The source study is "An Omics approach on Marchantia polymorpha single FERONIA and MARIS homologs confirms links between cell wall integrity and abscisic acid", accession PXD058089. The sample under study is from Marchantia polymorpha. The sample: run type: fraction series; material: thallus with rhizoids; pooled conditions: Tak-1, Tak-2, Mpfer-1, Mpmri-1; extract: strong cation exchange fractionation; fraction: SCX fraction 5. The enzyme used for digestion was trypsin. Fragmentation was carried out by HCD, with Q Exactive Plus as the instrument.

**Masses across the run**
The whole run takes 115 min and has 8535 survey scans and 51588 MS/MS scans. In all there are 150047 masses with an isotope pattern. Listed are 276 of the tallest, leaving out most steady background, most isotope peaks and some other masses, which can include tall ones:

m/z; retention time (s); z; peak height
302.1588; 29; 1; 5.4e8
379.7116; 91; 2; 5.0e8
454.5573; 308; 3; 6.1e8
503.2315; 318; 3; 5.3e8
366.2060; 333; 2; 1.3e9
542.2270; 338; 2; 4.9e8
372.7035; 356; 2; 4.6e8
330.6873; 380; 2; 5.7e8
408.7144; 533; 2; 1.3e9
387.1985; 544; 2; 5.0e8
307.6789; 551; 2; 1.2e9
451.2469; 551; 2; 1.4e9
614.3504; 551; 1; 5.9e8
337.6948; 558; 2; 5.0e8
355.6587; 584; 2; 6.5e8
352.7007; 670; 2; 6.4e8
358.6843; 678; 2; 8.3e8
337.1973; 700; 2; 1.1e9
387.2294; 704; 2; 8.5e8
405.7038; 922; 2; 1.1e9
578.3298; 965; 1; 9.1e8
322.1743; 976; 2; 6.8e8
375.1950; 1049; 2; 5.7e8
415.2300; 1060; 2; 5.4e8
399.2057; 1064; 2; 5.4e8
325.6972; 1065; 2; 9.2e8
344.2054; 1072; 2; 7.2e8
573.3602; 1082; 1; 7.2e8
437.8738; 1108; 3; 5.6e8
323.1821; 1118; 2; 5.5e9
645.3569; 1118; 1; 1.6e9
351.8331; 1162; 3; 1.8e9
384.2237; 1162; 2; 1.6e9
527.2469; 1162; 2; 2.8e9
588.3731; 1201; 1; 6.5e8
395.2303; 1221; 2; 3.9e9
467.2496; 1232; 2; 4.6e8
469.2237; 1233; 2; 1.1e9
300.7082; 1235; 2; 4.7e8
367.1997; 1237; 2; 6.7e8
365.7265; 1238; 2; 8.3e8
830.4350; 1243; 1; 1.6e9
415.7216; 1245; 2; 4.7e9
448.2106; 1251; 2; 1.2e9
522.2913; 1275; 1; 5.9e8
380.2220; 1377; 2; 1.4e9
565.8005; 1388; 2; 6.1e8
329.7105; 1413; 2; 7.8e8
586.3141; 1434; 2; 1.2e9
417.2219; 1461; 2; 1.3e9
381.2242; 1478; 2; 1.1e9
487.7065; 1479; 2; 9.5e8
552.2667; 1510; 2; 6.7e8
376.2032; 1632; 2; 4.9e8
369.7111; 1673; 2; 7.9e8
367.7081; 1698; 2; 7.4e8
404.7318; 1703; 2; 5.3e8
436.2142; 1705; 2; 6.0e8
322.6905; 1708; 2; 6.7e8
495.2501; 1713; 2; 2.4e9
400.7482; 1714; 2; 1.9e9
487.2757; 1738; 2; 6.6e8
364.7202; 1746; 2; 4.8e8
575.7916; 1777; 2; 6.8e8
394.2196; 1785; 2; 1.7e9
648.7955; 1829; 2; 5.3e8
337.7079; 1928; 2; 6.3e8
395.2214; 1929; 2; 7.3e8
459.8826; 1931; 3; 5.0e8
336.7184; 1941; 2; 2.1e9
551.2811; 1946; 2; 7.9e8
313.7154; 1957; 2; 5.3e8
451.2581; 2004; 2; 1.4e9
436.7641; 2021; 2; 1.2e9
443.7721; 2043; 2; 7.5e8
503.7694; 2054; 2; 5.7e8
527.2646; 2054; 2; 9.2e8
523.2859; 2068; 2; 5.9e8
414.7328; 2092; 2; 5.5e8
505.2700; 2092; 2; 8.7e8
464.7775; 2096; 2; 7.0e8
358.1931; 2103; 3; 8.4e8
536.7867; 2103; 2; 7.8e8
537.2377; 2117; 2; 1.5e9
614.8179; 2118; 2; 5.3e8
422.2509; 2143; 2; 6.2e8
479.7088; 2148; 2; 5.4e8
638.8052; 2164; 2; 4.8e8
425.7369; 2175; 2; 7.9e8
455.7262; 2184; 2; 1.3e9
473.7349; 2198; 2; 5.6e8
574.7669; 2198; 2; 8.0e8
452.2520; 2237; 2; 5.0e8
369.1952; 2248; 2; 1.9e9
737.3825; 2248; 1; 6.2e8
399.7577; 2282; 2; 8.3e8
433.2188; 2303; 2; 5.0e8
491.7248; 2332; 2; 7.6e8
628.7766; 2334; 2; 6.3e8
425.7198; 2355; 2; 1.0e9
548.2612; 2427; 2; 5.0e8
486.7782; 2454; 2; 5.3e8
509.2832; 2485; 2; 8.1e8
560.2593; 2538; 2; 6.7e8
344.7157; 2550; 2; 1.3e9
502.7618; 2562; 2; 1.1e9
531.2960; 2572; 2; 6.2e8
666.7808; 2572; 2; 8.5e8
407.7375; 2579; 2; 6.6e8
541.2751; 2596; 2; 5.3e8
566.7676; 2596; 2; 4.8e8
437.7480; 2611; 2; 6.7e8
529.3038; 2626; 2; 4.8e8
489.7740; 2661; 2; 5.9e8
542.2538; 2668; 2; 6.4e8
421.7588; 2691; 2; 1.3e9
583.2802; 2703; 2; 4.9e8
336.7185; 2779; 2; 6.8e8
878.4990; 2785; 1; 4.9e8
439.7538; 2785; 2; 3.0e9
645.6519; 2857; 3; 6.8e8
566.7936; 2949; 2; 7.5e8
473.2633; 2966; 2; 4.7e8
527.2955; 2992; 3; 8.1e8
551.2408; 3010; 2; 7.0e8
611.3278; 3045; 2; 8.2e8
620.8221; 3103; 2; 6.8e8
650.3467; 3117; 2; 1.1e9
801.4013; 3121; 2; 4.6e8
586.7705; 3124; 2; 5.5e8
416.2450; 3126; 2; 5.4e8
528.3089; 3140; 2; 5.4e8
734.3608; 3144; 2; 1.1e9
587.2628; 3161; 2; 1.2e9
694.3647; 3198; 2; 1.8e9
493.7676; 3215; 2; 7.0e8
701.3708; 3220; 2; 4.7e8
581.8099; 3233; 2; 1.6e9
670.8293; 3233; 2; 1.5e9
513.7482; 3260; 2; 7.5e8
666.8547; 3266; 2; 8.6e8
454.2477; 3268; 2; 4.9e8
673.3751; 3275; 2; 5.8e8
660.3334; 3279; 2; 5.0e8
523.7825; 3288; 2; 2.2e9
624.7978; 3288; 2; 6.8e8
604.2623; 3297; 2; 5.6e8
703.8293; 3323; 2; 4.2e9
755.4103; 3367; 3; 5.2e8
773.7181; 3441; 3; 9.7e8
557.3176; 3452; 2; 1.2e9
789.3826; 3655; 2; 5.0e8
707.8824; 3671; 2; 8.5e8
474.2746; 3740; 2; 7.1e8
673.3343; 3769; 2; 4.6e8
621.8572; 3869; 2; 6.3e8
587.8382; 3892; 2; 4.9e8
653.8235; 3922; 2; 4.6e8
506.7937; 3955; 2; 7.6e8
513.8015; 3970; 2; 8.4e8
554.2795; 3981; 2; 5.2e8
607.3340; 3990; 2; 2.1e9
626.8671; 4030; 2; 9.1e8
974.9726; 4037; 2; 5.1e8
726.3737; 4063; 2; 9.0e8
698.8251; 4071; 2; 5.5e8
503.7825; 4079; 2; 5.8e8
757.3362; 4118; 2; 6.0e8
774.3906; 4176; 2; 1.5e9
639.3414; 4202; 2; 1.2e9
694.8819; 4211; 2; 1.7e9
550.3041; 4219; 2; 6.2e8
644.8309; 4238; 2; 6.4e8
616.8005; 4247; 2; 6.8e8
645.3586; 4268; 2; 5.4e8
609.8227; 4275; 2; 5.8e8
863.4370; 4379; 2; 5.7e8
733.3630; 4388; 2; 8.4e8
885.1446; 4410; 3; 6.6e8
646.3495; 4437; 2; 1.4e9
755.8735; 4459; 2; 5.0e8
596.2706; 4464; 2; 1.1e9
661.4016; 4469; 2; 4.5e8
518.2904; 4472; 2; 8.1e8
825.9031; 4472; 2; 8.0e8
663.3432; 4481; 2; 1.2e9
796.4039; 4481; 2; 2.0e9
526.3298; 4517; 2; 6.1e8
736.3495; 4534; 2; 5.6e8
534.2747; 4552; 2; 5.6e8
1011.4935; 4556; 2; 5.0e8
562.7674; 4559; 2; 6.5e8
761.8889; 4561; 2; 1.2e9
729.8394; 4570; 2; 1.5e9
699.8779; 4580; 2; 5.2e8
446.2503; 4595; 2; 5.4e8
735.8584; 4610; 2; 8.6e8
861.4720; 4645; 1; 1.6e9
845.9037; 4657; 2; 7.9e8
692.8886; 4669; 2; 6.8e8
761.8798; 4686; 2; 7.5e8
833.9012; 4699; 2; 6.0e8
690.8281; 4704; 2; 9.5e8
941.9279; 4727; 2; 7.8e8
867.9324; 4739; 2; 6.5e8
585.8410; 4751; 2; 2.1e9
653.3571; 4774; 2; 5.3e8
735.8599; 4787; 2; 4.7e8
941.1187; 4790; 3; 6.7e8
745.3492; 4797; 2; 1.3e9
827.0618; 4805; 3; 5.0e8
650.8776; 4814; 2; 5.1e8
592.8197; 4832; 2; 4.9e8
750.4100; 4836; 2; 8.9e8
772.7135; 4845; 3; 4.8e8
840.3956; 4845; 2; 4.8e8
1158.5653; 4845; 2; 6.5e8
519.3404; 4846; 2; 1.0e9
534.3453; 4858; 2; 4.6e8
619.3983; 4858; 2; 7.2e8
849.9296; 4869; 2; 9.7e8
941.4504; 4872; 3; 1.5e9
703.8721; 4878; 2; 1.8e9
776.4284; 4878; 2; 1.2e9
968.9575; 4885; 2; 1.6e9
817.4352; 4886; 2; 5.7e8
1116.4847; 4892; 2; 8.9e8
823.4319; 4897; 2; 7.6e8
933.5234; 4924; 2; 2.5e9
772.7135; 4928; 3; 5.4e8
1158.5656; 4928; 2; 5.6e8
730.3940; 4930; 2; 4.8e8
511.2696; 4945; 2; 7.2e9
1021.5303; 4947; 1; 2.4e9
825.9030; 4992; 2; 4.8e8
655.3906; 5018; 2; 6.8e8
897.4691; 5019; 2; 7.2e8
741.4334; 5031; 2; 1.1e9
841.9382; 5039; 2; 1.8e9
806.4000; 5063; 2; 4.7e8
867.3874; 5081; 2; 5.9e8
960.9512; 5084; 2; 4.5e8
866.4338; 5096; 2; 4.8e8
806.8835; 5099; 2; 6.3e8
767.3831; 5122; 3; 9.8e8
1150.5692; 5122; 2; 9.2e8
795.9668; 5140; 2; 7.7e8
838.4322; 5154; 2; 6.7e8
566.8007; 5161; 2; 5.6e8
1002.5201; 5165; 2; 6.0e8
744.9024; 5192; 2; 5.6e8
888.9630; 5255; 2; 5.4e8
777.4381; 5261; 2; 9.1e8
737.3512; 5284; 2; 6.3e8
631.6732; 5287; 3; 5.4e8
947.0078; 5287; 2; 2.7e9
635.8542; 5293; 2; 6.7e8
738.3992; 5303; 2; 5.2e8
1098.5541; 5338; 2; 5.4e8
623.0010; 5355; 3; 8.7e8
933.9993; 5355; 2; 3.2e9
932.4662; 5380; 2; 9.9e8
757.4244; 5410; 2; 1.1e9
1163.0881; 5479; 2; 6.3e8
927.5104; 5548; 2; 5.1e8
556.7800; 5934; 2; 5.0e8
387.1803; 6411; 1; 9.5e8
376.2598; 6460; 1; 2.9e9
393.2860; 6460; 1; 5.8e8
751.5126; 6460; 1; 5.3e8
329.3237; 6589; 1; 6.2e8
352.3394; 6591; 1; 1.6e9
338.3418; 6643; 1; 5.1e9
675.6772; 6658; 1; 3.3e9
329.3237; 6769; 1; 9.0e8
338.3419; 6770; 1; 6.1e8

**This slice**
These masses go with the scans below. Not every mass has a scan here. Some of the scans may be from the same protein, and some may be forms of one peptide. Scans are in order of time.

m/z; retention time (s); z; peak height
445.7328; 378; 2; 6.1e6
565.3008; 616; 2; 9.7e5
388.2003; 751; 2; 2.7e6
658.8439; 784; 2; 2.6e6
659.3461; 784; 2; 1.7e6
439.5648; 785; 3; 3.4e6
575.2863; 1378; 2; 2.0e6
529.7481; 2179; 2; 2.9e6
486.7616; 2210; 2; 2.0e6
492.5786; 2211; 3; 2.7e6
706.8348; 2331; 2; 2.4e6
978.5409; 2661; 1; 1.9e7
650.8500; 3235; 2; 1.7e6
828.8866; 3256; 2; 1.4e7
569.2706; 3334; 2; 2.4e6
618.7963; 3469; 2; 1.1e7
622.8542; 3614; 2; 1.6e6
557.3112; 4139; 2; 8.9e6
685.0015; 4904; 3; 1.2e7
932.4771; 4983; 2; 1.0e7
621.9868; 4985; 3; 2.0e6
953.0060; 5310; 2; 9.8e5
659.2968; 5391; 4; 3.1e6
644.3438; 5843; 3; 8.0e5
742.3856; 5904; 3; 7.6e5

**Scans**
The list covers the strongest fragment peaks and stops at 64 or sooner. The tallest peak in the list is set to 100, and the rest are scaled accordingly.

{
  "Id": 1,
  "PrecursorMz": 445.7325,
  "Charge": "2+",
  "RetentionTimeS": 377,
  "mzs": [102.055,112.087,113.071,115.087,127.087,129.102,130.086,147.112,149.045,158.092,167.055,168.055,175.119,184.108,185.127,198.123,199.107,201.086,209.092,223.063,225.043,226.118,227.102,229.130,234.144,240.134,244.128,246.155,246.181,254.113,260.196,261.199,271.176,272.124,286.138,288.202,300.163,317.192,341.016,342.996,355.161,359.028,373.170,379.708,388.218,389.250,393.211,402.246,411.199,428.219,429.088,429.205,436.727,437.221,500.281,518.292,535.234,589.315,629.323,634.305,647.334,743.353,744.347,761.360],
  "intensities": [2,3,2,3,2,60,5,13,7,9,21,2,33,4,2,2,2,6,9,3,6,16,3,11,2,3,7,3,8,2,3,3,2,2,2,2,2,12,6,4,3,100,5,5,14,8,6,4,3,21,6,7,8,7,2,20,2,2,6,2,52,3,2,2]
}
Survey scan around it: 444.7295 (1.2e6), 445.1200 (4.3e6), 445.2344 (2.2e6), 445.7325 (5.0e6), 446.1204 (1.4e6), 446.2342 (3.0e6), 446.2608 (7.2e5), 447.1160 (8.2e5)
Top candidate: DKEETLR, very likely, 95%
Source protein: Obg-like ATPase 1 (AXG93_4905s1210, A0A176VJC2)
Peak assignments:
647.334: y5
175.119: y1
518.292: y4
226.118: b2-H2O
388.218: y6^2
158.092: y1-NH3
436.727: precursor-H2O^2
389.250: y3
244.128: b2
437.221: precursor-NH3^2
629.323: y5-H2O
379.708: y6-NH3^2
373.170: b3
227.102: b2-NH3
355.161: b3-H2O
112.087: immonium R-NH3
288.202: y2
500.281: y4-H2O
271.176: y2-NH3
102.055: immonium E

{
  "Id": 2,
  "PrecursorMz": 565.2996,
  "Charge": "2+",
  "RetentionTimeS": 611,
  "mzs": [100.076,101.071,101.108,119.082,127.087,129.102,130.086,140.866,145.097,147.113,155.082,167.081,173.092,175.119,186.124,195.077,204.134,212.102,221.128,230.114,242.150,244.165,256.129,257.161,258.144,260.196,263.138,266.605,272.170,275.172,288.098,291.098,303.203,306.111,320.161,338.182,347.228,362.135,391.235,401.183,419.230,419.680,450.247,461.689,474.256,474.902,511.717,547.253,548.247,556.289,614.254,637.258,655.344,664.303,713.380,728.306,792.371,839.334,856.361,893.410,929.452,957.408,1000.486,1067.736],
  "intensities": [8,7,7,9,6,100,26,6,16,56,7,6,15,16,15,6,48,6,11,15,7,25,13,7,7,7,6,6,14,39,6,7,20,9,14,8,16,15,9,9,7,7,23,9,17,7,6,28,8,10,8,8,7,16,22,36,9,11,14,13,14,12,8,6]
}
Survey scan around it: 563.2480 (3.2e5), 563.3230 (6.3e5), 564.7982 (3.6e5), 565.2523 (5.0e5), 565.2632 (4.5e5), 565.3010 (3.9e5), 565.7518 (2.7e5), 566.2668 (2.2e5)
Top candidate: KASEPAAPTEK with an M+1 precursor, near certain, 99%
Source protein: Obg-like ATPase 1 (AXG93_4905s1210, A0A176VJC2)
Peak assignments:
129.102: y1-H2O
147.113: y1
130.086: y1-NH3
713.380: y7
474.256: y4
929.452: y9
556.289: precursor-NH3^2
1000.486: y10
258.144: y2-H2O
655.344: b7
101.108: a1

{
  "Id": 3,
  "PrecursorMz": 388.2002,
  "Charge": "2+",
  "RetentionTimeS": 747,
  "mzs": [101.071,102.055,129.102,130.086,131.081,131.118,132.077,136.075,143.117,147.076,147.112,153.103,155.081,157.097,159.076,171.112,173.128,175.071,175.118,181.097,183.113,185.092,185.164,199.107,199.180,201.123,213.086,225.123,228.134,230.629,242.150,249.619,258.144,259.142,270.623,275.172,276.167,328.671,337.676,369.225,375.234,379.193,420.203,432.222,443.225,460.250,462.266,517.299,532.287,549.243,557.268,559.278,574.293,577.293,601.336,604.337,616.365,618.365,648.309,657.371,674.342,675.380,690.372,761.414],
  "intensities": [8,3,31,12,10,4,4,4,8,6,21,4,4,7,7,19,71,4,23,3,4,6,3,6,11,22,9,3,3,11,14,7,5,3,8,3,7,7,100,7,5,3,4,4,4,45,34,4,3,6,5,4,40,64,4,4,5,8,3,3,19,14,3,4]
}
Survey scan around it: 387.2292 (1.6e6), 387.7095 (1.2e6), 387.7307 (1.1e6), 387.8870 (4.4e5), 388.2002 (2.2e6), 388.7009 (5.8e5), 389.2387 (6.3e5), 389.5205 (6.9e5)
Top candidate: TPDSSIR, near certain, 99%
Source protein: Obg-like ATPase 1 (AXG93_4905s1210, A0A176VJC2)
Peak assignments:
337.676: y6^2
577.293: y5
462.266: y4
175.118: y1
674.342: y6
171.112: a2
328.671: y6-H2O^2
199.107: b2
375.234: y3
559.278: y5-H2O
379.193: precursor-H2O^2
181.097: b2-H2O

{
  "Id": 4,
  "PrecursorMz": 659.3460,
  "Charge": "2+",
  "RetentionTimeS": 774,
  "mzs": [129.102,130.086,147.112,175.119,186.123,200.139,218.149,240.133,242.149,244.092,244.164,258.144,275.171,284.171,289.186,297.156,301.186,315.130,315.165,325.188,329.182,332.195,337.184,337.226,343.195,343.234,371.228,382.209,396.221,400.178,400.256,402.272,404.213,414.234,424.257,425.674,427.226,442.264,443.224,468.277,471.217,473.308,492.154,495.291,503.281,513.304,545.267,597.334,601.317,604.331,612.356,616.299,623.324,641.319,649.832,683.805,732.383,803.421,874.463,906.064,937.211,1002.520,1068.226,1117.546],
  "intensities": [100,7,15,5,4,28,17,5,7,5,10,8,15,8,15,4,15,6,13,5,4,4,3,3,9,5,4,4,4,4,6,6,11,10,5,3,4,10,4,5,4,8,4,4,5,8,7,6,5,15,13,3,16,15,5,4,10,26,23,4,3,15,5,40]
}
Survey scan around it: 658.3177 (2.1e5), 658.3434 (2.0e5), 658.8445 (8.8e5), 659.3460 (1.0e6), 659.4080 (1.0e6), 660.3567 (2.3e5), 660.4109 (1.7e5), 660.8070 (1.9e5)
Top candidate: AKDQAAQTVEGAK with an M+1 precursor, near certain, 99%
Source protein: Uncharacterized protein (AXG93_3856s1070, A0A176VVZ2)
Peak assignments:
129.102: y1-H2O
1117.546: y11
200.139: b2
803.421: y8
874.463: y9
218.149: y2
623.324: y12^2
1002.520: y10
275.171: y3
147.112: y1
604.331: y6
315.165: b3
404.213: y4
732.383: y7
258.144: y3-NH3
130.086: y1-NH3
315.130: internal DQA
649.832: precursor-H2O^2
244.092: internal DQ
503.281: y5
297.156: b3-H2O
329.182: internal QTV
443.224: b4

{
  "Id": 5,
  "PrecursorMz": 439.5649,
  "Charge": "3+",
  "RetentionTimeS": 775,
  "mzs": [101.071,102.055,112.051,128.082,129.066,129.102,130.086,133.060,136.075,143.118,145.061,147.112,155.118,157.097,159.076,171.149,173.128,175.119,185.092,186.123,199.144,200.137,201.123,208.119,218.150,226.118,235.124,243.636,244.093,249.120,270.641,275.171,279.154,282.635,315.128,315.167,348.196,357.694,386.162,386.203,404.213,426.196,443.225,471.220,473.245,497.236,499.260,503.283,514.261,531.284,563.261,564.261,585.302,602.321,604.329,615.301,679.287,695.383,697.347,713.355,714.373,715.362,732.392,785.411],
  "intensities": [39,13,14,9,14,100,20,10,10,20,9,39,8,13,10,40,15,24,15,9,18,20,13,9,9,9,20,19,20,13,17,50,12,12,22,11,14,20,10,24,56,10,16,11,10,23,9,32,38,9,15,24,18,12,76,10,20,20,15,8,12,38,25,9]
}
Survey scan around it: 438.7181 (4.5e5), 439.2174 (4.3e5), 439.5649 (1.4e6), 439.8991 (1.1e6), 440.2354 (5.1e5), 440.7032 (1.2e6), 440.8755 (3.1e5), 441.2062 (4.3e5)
Top candidate: AKDQAAQTVEGAK, near certain, 99%
Source protein: Uncharacterized protein (AXG93_3856s1070, A0A176VVZ2)
Peak assignments:
129.102: y1-H2O
604.329: y6
404.213: y4
275.171: y3
101.071: immonium Q
147.112: y1
514.261: b5
715.362: y7-NH3
503.283: y5
732.392: y7
386.203: y4-H2O
497.236: b5-NH3
315.128: internal DQA
357.694: y7-H2O^2
200.137: b2
130.086: y1-NH3
244.093: internal DQ
585.302: b6
443.225: b4
129.066: internal GA
201.123: y2-NH3
102.055: immonium E
249.120: b5-NH3^2
714.373: y7-H2O
315.167: b3
426.196: b4-NH3
218.150: y2
785.411: y8-H2O
713.355: b7

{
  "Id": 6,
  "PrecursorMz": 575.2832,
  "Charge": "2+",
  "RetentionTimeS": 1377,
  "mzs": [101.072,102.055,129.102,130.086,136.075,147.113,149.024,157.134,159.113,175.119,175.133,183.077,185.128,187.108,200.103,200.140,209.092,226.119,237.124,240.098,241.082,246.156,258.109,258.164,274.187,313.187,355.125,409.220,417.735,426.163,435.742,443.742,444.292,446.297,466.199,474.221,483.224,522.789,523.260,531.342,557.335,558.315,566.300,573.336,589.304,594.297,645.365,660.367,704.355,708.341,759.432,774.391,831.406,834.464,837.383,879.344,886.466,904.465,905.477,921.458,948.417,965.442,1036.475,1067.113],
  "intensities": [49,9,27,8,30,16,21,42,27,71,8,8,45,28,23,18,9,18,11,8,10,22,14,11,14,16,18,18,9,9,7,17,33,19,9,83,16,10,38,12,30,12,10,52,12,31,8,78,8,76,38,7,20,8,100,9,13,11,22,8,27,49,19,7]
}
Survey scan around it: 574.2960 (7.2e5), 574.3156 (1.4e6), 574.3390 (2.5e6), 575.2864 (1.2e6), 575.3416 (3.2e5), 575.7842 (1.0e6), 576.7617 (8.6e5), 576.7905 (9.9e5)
Top candidate: LAQENANYAR, very likely, 90%
Source protein: Uncharacterized protein (AXG93_1154s1600, A0A176WT59)
Peak assignments:
837.383: y7
474.221: y8-H2O^2
708.341: y6
175.119: y1
101.072: immonium Q
965.442: y8
185.128: b2
157.134: a2
523.260: y4
594.297: y5
136.075: immonium Y
948.417: y8-NH3
200.103: internal AQ
246.156: y2
1036.475: y9
409.220: y3
313.187: b3
483.224: y8^2
258.109: internal QE
102.055: immonium E
240.098: internal QE-H2O

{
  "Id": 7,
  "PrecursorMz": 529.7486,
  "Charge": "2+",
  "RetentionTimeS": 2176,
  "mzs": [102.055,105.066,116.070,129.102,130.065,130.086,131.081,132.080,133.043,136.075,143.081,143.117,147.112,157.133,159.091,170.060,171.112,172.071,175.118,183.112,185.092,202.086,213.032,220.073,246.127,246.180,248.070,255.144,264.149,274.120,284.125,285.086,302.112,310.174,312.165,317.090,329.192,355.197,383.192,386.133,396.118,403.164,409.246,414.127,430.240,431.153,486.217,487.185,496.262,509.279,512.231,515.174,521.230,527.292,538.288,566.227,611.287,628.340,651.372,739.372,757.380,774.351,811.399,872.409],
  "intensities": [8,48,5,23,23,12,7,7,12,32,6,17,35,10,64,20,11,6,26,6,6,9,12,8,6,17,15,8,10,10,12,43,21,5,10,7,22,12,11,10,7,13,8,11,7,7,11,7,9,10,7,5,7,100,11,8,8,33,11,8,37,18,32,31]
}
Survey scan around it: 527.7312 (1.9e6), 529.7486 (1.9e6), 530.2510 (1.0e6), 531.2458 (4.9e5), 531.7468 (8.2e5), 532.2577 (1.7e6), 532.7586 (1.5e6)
Top candidate: WDETPTPGR, near certain, 99%
Source protein: Obg-like ATPase 1 (AXG93_4905s1210, A0A176VJC2)
Peak assignments:
527.292: y5
159.091: immonium W
757.380: y7
628.340: y6
872.409: y8
175.118: y1
329.192: y3
302.112: b2
403.164: a3
509.279: y5-H2O
264.149: y5^2
274.120: a2
312.165: y3-NH3
739.372: y7-H2O
102.055: immonium E
255.144: y5-H2O^2
431.153: b3
430.240: y4
521.230: precursor-NH3^2
Probably mixed in: SC[+57.0215]C[+57.0215]IEYVK, charge 2, m/z 529.74; its peaks: y1 147.112, y2 246.180, b2 248.070, y3 409.246, y4 538.288, y5 651.372, y6 811.399

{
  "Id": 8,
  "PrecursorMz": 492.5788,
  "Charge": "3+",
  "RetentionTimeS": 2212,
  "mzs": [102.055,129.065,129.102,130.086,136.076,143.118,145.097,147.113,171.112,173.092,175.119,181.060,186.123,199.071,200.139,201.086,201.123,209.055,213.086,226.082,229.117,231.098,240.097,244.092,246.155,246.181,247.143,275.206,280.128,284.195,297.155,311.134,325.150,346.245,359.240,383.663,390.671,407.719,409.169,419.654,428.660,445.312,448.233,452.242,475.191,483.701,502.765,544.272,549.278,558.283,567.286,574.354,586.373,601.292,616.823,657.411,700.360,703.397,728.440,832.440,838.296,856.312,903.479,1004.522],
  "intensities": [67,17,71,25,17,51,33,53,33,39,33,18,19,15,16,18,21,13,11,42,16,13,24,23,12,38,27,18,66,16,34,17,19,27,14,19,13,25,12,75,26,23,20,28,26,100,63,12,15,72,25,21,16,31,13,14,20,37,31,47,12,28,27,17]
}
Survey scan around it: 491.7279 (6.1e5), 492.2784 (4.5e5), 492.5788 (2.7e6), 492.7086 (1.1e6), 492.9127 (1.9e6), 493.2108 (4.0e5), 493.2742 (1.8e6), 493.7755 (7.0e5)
Top candidate: ENVETAEEEVAKK, near certain, 99%
Source protein: Uncharacterized protein (AXG93_3856s1070, A0A176VVZ2)
Peak assignments:
558.283: y10-H2O^2
129.102: y1-H2O
102.055: a1
502.765: y9^2
147.113: y1
832.440: y7
226.082: b2-H2O
703.397: y6
452.242: y8^2
903.479: y8
346.245: y3
567.286: y10^2
407.719: y7-H2O^2
130.086: y1-NH3
445.312: y4
244.092: b2
574.354: y5
325.150: b3-H2O
275.206: y2
1004.522: y9
616.823: y11^2

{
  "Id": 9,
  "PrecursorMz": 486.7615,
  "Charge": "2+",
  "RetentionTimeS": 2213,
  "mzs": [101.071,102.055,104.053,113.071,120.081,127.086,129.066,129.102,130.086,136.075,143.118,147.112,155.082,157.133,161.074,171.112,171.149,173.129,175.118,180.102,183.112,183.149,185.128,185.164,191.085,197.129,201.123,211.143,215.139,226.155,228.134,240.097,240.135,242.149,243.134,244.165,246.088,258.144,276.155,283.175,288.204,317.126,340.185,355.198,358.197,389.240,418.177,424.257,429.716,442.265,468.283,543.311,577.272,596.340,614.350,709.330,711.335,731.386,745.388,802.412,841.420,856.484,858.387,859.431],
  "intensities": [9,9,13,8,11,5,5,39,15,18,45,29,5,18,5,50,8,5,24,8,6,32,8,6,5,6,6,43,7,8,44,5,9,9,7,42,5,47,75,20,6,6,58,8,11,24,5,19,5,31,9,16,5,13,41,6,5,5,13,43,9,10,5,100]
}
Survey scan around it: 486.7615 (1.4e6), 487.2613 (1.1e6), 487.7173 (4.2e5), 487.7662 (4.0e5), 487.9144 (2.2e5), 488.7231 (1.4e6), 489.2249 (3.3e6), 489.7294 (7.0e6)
Top candidate: LGGMATPTPK, near certain, 99%
Source protein: Obg-like ATPase 1 (AXG93_4905s1210, A0A176VJC2)
Peak assignments:
859.431: y9
171.112: b2
143.118: a2
228.134: b3
802.412: y8
244.165: y2
614.350: y6
129.102: y1-H2O
442.265: y4
147.112: y1
424.257: y4-H2O
543.311: y5
130.086: y1-NH3
596.340: y6-H2O
745.388: y7
104.053: immonium M
841.420: y9-H2O
226.155: y2-H2O
317.126: internal GGMA
246.088: internal GGM

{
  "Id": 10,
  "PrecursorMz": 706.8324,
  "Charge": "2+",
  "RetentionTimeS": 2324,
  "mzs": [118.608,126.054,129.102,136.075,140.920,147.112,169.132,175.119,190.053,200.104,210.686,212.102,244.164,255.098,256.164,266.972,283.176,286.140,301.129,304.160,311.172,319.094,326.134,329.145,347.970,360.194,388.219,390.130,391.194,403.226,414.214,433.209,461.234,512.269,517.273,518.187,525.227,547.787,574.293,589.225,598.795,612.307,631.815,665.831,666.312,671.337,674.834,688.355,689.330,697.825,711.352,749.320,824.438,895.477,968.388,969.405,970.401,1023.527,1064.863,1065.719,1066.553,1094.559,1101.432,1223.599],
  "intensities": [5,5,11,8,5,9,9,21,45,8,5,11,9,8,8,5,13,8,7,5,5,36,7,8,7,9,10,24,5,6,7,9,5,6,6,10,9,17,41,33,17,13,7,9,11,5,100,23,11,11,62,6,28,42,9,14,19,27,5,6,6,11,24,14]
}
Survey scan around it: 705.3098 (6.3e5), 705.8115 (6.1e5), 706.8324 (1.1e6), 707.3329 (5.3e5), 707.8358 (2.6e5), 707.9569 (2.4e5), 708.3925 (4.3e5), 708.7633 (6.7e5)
Top candidate: [+42.0106]-M[+15.9949]EAQALHGNVER, near certain, 99%
Source protein: FAM86 N-terminal domain-containing protein (AXG93_154s1240, A0A176VIE4)
Peak assignments:
674.834: precursor-CH4SO^2
711.352: y6
190.053: b1
895.477: y8
574.293: y5
319.094: b2
589.225: b5
824.438: y7
1023.527: y9
390.130: b3
175.119: y1
547.787: y10^2
1223.599: y11
612.307: y11^2
1094.559: y10
697.825: precursor-H2O^2
518.187: b4
525.227: b5-CH4SO
255.098: b2-CH4SO
329.145: internal EAQ
200.104: internal AQ
326.134: b3-CH4SO
403.226: y3
517.273: y4
512.269: y9^2
304.160: y2

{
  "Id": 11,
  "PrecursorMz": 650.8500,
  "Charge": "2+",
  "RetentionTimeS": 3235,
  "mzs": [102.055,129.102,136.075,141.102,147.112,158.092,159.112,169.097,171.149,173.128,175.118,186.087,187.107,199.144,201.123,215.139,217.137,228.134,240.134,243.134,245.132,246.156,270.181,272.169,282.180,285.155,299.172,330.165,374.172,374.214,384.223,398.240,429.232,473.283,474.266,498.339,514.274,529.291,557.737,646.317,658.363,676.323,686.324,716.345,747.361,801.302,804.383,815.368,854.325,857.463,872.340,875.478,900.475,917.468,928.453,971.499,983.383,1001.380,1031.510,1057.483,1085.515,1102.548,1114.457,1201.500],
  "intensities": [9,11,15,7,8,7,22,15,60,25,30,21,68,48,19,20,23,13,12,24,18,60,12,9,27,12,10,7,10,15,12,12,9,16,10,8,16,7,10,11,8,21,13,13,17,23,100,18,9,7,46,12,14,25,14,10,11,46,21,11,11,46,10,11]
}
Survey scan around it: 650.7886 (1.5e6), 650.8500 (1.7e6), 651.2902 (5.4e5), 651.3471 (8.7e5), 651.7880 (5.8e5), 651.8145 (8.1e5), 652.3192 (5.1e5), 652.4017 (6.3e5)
Top candidate: VVANLGASDIDAR, very likely, 90%
Source protein: Obg-like ATPase 1 (AXG93_4905s1210, A0A176VJC2)
Peak assignments:
804.383: y8
246.156: y2
171.149: a2
199.144: b2
1102.548: y11
175.118: y1
917.468: y9
676.323: y6
1031.510: y10
747.361: y7
285.155: internal VAN
398.240: internal VANL
270.181: b3
384.223: b4
1085.515: y11-NH3
474.266: y4
299.172: internal ANL
158.092: y1-NH3

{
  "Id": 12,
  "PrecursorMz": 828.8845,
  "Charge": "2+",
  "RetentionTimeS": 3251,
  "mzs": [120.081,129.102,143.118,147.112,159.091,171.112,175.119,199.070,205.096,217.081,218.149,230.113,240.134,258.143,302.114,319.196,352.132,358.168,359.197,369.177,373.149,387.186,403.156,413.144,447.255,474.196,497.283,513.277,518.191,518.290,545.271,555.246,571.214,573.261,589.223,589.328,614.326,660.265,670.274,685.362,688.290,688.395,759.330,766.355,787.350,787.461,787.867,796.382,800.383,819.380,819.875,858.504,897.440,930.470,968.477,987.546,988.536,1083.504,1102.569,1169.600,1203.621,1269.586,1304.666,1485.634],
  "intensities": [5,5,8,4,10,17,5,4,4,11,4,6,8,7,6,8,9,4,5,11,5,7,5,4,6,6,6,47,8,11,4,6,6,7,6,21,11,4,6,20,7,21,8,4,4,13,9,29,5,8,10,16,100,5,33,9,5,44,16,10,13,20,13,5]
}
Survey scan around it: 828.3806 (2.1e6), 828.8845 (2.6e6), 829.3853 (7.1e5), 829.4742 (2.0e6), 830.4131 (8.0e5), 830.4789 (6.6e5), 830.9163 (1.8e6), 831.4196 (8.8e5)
Top candidate: VASEWDAPDATPGPSR with an M+1 precursor, near certain, 99%
Source protein: Obg-like ATPase 1 (AXG93_4905s1210, A0A176VJC2)
Peak assignments:
897.440: y9
513.277: y5
1083.504: y11
968.477: y10
1269.586: y12
685.362: y7
171.112: b2
217.081: internal SE
614.326: y6
369.177: b4-H2O
159.091: immonium W
819.875: precursor-NH3^2
143.118: a2
819.380: precursor-H2O^2
240.134: b3-H2O
518.191: internal SEWD
759.330: b7
688.290: b6
387.186: b4
258.143: b3
573.261: b5
474.196: internal ASEW
302.114: internal WD
670.274: b6-H2O
800.383: y8
175.119: y1
373.149: internal WDA
545.271: a5
199.070: internal SE-H2O

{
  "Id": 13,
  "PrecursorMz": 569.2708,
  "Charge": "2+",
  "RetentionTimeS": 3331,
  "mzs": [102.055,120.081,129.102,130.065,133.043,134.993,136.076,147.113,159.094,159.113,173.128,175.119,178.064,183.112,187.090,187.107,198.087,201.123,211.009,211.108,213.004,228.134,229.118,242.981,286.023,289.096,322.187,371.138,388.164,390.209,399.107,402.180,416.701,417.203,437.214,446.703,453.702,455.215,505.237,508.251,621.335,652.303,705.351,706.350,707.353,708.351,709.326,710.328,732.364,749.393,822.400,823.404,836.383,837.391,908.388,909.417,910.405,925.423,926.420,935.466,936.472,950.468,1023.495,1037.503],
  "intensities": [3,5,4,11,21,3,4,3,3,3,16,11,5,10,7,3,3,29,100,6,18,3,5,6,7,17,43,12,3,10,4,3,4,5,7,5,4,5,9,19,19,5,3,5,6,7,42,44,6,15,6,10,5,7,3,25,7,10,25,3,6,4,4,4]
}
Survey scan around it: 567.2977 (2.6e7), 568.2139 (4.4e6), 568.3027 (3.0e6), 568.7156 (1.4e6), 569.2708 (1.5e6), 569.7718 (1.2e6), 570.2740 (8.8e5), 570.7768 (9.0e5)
Top candidate: EVC[+57.0215]QIADFR, near certain, 99%
Source protein: Small ribosomal subunit protein bS18c (Mp_7g00310, A0AAF6BUP3)
Peak assignments:
322.187: y2
201.123: a2
909.417: y7
133.043: immonium C(cam)
621.335: y5
508.251: y4
749.393: y6
371.138: b3-H2O
175.119: y1
437.214: y3
732.364: y6-NH3
211.108: b2-H2O
446.703: y7-NH3^2
455.215: y7^2
229.118: b2
120.081: immonium F
388.164: internal VC[+57.0215]Q
402.180: internal C[+57.0215]QI
102.055: a1

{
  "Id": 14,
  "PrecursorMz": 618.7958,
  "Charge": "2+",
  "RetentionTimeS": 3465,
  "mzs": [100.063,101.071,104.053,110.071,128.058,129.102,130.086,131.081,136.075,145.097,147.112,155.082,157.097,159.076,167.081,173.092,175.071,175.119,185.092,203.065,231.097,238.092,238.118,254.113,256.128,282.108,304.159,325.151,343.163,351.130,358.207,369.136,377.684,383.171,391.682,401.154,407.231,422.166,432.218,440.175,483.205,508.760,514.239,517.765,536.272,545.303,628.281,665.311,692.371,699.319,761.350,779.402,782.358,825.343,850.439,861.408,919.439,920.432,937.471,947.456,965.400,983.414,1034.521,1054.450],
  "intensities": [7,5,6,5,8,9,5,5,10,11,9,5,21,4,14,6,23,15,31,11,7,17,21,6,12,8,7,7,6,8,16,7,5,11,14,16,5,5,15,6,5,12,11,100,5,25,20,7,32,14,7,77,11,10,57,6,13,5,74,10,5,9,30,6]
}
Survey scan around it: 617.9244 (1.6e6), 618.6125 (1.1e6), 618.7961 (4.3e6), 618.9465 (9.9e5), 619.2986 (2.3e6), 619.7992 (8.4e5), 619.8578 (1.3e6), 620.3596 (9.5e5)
Top candidate: DSPSASFLQER, near certain, 99%
Source protein: Small ribosomal subunit protein bS18c (Mp_7g00310, A0AAF6BUP3)
Peak assignments:
517.765: y9^2
779.402: y6
937.471: y8
850.439: y7
692.371: y5
185.092: internal SP
1034.521: y9
545.303: y4
175.071: a2
157.097: internal SP-CO
238.118: internal PSA-H2O
432.218: y3
175.119: y1
167.081: internal SP-H2O
508.760: y9-H2O^2
256.128: internal PSA
203.065: b2
282.108: b3-H2O
369.136: b4-H2O
304.159: y2
343.163: internal SPSA
440.175: b5-H2O
131.081: internal SA-CO
101.071: immonium Q
159.076: internal SA

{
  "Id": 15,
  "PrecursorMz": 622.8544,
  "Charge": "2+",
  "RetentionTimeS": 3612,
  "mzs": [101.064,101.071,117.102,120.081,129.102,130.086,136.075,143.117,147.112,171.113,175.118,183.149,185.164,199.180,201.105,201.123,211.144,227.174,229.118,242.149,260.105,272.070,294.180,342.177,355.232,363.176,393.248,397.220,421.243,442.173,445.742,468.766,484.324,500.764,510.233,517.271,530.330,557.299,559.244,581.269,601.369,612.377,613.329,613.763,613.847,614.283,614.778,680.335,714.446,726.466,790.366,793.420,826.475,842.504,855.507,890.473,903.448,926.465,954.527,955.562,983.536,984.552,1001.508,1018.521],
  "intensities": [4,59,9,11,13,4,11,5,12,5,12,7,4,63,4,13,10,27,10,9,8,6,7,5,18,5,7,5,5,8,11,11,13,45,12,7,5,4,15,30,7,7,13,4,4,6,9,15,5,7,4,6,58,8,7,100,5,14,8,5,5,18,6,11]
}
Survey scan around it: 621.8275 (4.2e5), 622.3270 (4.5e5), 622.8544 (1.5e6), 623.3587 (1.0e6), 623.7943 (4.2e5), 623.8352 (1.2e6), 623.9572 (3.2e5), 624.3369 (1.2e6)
Top candidate: LIQPLVATM[+15.9949]SR, near certain, 99%
Source protein: FAM86 N-terminal domain-containing protein (AXG93_154s1240, A0A176VIE4)
Peak assignments:
890.473: y8
199.180: a2
101.071: immonium Q
826.475: y8-CH4SO
500.764: y9-H2O^2
581.269: y5
227.174: b2
355.232: b3
680.335: y6
510.233: y4
175.118: y1
445.742: y8^2
1018.521: y9
211.144: internal PL
242.149: internal IQ
954.527: y9-CH4SO
183.149: internal PL-CO
517.271: y5-CH4SO
793.420: y7
1001.508: y9-NH3
171.113: internal VA
143.117: internal VA-CO
613.847: precursor-H2O^2

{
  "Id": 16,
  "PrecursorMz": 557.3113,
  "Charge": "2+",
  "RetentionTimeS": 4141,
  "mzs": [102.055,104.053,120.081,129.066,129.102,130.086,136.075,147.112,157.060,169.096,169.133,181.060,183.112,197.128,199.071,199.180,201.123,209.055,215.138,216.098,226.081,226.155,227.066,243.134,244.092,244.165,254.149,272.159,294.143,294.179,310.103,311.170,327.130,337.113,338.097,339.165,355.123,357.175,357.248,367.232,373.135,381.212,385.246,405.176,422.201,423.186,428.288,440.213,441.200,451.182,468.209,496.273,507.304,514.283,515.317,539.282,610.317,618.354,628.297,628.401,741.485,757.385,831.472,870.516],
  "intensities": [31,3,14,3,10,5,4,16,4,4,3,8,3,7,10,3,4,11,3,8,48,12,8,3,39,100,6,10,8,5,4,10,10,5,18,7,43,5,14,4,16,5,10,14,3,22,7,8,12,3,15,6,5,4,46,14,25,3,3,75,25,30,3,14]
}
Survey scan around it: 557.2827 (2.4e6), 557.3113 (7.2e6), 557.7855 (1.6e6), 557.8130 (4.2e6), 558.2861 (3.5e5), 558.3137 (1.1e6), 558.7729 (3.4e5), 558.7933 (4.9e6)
Top candidate: ENEIISALPK, near certain, 99%
Source protein: Obg-like ATPase 1 (AXG93_4905s1210, A0A176VJC2)
Peak assignments:
244.165: y2
628.401: y6
226.081: b2-H2O
515.317: y5
355.123: b3-H2O
244.092: b2
102.055: a1
741.485: y7
373.135: b3
147.112: y1
468.209: b4-H2O
357.248: y3
226.155: y2-H2O
385.246: internal IISA
129.102: y1-H2O
272.159: internal ISA
227.066: b2-NH3
216.098: a2
428.288: y4
339.165: internal NEI-H2O
254.149: internal ISA-H2O
357.175: internal NEI
130.086: y1-NH3
201.123: internal IS
183.112: internal IS-H2O
215.138: internal EI-CO
243.134: internal EI

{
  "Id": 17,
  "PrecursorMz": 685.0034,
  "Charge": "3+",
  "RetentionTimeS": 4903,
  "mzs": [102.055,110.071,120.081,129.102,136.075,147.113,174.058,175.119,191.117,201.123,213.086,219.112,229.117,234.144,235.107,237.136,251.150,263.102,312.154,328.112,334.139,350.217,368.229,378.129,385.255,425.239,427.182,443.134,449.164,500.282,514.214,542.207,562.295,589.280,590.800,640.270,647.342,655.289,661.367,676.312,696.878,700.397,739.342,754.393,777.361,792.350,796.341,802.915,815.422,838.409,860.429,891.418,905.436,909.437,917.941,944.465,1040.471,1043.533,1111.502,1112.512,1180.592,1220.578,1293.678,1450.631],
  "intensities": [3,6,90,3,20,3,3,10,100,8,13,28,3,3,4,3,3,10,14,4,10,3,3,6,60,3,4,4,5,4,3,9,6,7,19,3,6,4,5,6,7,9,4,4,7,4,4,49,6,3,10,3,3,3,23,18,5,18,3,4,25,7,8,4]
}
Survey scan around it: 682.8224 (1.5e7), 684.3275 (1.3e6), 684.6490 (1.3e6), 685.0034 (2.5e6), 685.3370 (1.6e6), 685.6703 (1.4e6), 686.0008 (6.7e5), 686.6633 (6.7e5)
Top candidate: AFDDPDVIHVEDTVDPIR, near certain, 99%
Source protein: Obg-like ATPase 1 (AXG93_4905s1210, A0A176VJC2)
Peak assignments:
191.117: a2
120.081: immonium F
385.255: y3
802.915: y14^2
219.112: b2
1180.592: y10
917.941: y16^2
590.800: y10^2
1043.533: y9
944.465: y8
312.154: internal PDV
213.086: internal DP
860.429: y15^2
263.102: internal FD
334.139: b3
175.119: y1
700.397: y6
1293.678: y11
201.123: internal TV
777.361: b14^2
696.878: y12^2
815.422: y7
647.342: y11^2
562.295: internal PDVIH
378.129: internal FDD
110.071: immonium H
661.367: internal PDVIHV
449.164: b4
427.182: internal DPDV
235.107: internal FD-CO
328.112: internal DDP
754.393: y13^2
500.282: y4
425.239: internal PDVI
909.437: y16-NH3^2
350.217: internal VIH
237.136: internal HV
251.150: internal IH
229.117: internal VE
102.055: immonium E
368.229: y3-NH3

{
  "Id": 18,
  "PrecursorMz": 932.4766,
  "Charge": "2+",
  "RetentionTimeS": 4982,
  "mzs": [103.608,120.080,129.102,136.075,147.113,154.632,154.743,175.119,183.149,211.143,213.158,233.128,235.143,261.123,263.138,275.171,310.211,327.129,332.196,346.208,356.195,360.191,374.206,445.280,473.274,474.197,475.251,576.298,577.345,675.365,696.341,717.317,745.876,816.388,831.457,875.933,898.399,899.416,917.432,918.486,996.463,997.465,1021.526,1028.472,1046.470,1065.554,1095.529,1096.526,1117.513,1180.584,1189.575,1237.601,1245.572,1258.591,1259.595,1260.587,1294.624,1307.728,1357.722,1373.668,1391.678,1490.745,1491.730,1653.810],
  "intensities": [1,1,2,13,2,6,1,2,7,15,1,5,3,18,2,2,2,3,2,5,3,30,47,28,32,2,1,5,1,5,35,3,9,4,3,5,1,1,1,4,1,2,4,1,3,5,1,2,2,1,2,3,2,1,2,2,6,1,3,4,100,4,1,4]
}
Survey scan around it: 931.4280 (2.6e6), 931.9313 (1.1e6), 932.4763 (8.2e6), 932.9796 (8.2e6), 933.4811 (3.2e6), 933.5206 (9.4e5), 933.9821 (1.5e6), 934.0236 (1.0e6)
Top candidate: LPYVPGGDFSGVVTEAGAK, near certain, 99%
Source protein: Enoyl reductase (ER) domain-containing protein (AXG93_2269s1130, A0A176VK85)
Peak assignments:
1391.678: y15
374.206: b3
696.341: y15^2
473.274: b4
360.191: internal PYV
445.280: a4
261.123: internal PY
211.143: b2
136.075: immonium Y
745.876: y16^2
183.149: a2
1294.624: y14
1065.554: y11
576.298: y6
675.365: y7
346.208: y4
233.128: internal PY-CO
875.933: y18^2
918.486: y10
1373.668: y15-H2O
1490.745: y16
1653.810: y17
356.195: b3-H2O
327.129: internal PGGD
831.457: y9
235.143: internal YV-CO
1237.601: y13
147.113: y1
129.102: y1-H2O
275.171: y3
474.197: internal PGGDF
263.138: internal YV
1180.584: y12
120.080: immonium F
475.251: y5

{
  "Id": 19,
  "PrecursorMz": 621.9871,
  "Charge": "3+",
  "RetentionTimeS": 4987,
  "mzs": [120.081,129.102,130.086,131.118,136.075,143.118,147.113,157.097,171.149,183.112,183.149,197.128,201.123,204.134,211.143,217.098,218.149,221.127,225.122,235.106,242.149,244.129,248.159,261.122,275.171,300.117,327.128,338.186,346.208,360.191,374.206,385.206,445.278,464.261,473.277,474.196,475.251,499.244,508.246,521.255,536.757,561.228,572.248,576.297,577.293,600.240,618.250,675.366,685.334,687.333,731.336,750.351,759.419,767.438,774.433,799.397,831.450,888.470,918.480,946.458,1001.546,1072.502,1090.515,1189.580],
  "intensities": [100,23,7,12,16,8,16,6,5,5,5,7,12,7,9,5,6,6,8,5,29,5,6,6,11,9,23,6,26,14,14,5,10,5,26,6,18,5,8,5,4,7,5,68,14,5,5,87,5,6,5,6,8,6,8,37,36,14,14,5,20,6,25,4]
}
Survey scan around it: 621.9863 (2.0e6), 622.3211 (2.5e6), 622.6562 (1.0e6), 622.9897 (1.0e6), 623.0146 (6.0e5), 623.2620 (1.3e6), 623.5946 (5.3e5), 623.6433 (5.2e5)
Same neutral mass as scan 18, at another charge and at about the same time. Recurring here: scan 18's y1, y3, y4, y5, y6, y7, y9 and y10.
Top candidate: LPYVPGGDFSGVVTEAGAK, near certain, 99%
Source protein: Enoyl reductase (ER) domain-containing protein (AXG93_2269s1130, A0A176VK85)
Peak assignments:
120.081: immonium F
675.366: y7
576.297: y6
799.397: b8
831.450: y9
473.277: b4
346.208: y4
1090.515: b11
129.102: y1-H2O
327.128: internal PGGD
475.251: y5
147.113: y1
136.075: immonium Y
360.191: internal PYV
918.480: y10
374.206: b3
201.123: y2-NH3
275.171: y3
445.278: a4
211.143: b2
774.433: y8
197.128: internal VP
561.228: internal PGGDFS
130.086: y1-NH3
338.186: y7^2
1072.502: b11-H2O
261.122: internal PY
474.196: internal PGGDF
687.333: y15-H2O^2
218.149: y2
157.097: internal GV
217.098: internal FS-H2O
235.106: internal FS
946.458: b9
183.149: a2
244.129: internal SGV
1189.580: b12

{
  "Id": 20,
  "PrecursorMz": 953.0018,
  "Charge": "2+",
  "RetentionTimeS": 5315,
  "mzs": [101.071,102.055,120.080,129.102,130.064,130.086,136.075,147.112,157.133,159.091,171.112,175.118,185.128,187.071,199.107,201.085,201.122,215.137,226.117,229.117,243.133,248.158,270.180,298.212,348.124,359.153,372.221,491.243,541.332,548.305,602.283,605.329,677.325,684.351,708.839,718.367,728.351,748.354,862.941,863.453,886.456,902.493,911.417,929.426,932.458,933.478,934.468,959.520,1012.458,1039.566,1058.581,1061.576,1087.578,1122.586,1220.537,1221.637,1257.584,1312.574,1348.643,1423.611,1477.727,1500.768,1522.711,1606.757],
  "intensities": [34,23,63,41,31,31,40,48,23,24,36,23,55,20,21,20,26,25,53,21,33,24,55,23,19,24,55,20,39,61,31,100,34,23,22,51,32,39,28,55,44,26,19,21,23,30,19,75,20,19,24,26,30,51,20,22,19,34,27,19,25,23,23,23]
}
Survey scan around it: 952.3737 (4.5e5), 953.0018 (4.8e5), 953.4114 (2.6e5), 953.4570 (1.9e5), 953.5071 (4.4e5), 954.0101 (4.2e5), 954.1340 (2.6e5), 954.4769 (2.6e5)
Top candidate: VGLLDADVYGPSIPTLM[+15.9949]K, very likely, 90%
Source protein: Nucleotide-binding protein-like (AXG93_789s1020, A0A176VGN4)
Peak assignments:
605.329: y5
959.520: y9
270.180: b3
1122.586: y10
147.112: y1
129.102: a2
136.075: immonium Y
541.332: y5-CH4SO
130.086: y1-NH3
902.493: y8
1058.581: y10-CH4SO
684.351: b7
1221.637: y11
491.243: y4-NH3

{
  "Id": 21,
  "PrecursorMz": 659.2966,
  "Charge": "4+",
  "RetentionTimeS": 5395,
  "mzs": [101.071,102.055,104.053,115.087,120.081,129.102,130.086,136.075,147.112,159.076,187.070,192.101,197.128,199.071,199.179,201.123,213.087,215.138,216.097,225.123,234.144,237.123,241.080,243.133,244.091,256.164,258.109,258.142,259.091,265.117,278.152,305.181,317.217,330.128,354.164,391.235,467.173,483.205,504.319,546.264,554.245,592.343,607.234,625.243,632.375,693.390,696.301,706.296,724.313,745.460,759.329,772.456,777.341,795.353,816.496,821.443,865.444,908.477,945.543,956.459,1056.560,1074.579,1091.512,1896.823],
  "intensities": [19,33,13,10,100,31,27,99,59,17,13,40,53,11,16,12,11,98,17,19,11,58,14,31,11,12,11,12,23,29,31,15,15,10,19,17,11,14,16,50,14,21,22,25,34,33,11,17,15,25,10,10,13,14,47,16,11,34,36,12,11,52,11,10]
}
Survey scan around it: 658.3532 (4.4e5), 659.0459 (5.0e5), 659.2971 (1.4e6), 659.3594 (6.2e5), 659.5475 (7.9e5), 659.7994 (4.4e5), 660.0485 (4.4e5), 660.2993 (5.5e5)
Top candidate: no reliable match
A peptide near this m/z would explain some peaks: EIEEALQLLMK, charge 2, m/z 658.86; its peaks: y1 147.112, b2 243.133, y2 278.152, y3 391.235, y4 504.319, y6 745.460, y7 816.496, y8 945.543

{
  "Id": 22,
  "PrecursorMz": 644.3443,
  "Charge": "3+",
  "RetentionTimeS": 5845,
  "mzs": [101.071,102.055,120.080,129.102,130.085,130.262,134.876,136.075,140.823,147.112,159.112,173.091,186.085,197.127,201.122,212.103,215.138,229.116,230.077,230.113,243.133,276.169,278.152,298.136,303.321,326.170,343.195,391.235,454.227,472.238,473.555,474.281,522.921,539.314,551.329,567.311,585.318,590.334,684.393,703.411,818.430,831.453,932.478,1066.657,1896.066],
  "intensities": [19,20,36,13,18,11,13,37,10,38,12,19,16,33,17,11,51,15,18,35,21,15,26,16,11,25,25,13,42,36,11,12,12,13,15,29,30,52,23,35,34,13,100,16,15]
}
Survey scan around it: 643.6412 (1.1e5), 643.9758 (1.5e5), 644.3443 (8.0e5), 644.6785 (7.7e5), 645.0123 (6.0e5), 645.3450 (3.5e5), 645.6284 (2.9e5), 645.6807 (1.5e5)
Top candidate: EITQIVESVNDLAQIMK, near certain, 99%
Source protein: t-SNARE coiled-coil homology domain-containing protein (AXG93_3102s1270, A0A176W9Q5)
Peak assignments:
932.478: y8
590.334: y5
215.138: a2
454.227: b4-H2O
147.112: y1
472.238: b4
230.113: internal TQ
703.411: y6
818.430: y7
585.318: b5
567.311: b5-H2O
278.152: y2
343.195: internal ITQ
326.170: b3-H2O
684.393: b6
243.133: b2
102.055: a1
101.071: immonium Q
230.077: internal ND
130.085: y1-NH3
201.122: internal VE-CO
229.116: internal VE
391.235: y3
129.102: y1-H2O
212.103: internal TQ-H2O

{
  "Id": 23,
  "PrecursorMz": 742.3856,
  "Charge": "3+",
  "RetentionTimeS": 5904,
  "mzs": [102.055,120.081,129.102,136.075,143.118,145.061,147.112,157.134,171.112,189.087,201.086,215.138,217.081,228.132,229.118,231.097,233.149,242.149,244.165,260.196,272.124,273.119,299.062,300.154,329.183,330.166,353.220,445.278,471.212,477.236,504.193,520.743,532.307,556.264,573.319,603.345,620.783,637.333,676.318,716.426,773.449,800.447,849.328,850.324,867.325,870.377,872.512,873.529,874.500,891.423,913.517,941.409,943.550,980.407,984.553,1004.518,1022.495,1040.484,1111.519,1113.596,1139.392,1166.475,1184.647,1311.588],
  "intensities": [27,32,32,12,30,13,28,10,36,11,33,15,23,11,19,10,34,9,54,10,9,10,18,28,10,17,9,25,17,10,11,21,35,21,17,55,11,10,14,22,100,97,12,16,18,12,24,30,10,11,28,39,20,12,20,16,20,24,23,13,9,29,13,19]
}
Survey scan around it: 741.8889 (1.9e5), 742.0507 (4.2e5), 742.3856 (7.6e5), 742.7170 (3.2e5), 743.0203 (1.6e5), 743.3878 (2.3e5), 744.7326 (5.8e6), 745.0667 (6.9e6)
Top candidate: VAESGPAEEAVAEAIGAVESIPK with an M+1 precursor, near certain, 99%
Source protein: RRM domain-containing protein (AXG93_406s1690, A0A176VD18)
Peak assignments:
800.447: y8
244.165: y2
941.409: b10
171.112: b2
129.102: y1-H2O
143.118: a2
913.517: y9
147.112: y1
300.154: b3
102.055: immonium E
1040.484: b11
1111.519: b12
984.553: y10
1311.588: b14
330.166: internal ESI
573.319: y5
1184.647: y12
1113.596: y11
870.377: b9
228.132: internal GAV
272.124: internal AEA
242.149: internal AVA

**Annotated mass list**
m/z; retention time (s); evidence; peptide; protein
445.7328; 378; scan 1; DKEETLR; Obg-like ATPase 1 (A0A176VJC2)
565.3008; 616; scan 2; KASEPAAPTEK with an M+1 precursor; Obg-like ATPase 1 (A0A176VJC2)
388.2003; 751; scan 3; TPDSSIR; Obg-like ATPase 1 (A0A176VJC2)
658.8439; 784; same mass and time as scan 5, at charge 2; AKDQAAQTVEGAK; Uncharacterized protein (A0A176VVZ2)
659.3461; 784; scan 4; AKDQAAQTVEGAK with an M+1 precursor; Uncharacterized protein (A0A176VVZ2)
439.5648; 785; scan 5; AKDQAAQTVEGAK; Uncharacterized protein (A0A176VVZ2)
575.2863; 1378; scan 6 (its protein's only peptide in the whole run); LAQENANYAR; Uncharacterized protein (A0A176WT59) (rests on one peptide)
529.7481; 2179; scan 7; WDETPTPGR; Obg-like ATPase 1 (A0A176VJC2)
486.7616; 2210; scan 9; LGGMATPTPK; Obg-like ATPase 1 (A0A176VJC2)
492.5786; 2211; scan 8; ENVETAEEEVAKK; Uncharacterized protein (A0A176VVZ2)
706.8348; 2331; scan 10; [+42.0106]-M[+15.9949]EAQALHGNVER; FAM86 N-terminal domain-containing protein (A0A176VIE4)
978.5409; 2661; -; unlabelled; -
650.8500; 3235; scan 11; VVANLGASDIDAR; Obg-like ATPase 1 (A0A176VJC2)
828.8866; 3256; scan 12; VASEWDAPDATPGPSR with an M+1 precursor; Obg-like ATPase 1 (A0A176VJC2)
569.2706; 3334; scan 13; EVC[+57.0215]QIADFR; Small ribosomal subunit protein bS18c (A0AAF6BUP3)
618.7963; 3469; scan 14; DSPSASFLQER; Small ribosomal subunit protein bS18c (A0AAF6BUP3)
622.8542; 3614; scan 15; LIQPLVATM[+15.9949]SR; FAM86 N-terminal domain-containing protein (A0A176VIE4)
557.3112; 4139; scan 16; ENEIISALPK; Obg-like ATPase 1 (A0A176VJC2)
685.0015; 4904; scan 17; AFDDPDVIHVEDTVDPIR; Obg-like ATPase 1 (A0A176VJC2)
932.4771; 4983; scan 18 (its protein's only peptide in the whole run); LPYVPGGDFSGVVTEAGAK; Enoyl reductase (ER) domain-containing protein (A0A176VK85) (rests on one peptide)
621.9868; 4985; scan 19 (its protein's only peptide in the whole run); LPYVPGGDFSGVVTEAGAK; Enoyl reductase (ER) domain-containing protein (A0A176VK85) (rests on one peptide)
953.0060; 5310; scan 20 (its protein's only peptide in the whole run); VGLLDADVYGPSIPTLM[+15.9949]K; Nucleotide-binding protein-like (A0A176VGN4) (rests on one peptide)
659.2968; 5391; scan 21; unlabelled; -
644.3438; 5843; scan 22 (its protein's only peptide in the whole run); EITQIVESVNDLAQIMK; t-SNARE coiled-coil homology domain-containing protein (A0A176W9Q5) (rests on one peptide)
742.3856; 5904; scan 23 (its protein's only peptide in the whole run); VAESGPAEEAVAEAIGAVESIPK with an M+1 precursor; RRM domain-containing protein (A0A176VD18) (rests on one peptide)

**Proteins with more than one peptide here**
- Scans 1, 2, 3, 7, 9, 11, 12, 16 and 17: 9 peptides of Obg-like ATPase 1 (AXG93_4905s1210, A0A176VJC2). These scans cover residues 130-136, 150-156, 169-179, 216-231, 255-263, 292-301, 853-865, 1528-1545 and 1684-1693 of its 1794 residues.
- Scans 4, 5 and 8: 2 peptides of Uncharacterized protein (AXG93_3856s1070, A0A176VVZ2). These scans cover residues 40-52 and 180-192 of its 198 residues.
- Scans 10 and 15: 2 peptides of FAM86 N-terminal domain-containing protein (AXG93_154s1240, A0A176VIE4). These scans cover residues 1-12 and 321-331 of its 434 residues.
- Scans 13 and 14: 2 peptides of Small ribosomal subunit protein bS18c (Mp_7g00310, A0AAF6BUP3). These scans cover residues 214-224 and 401-409 of its 481 residues.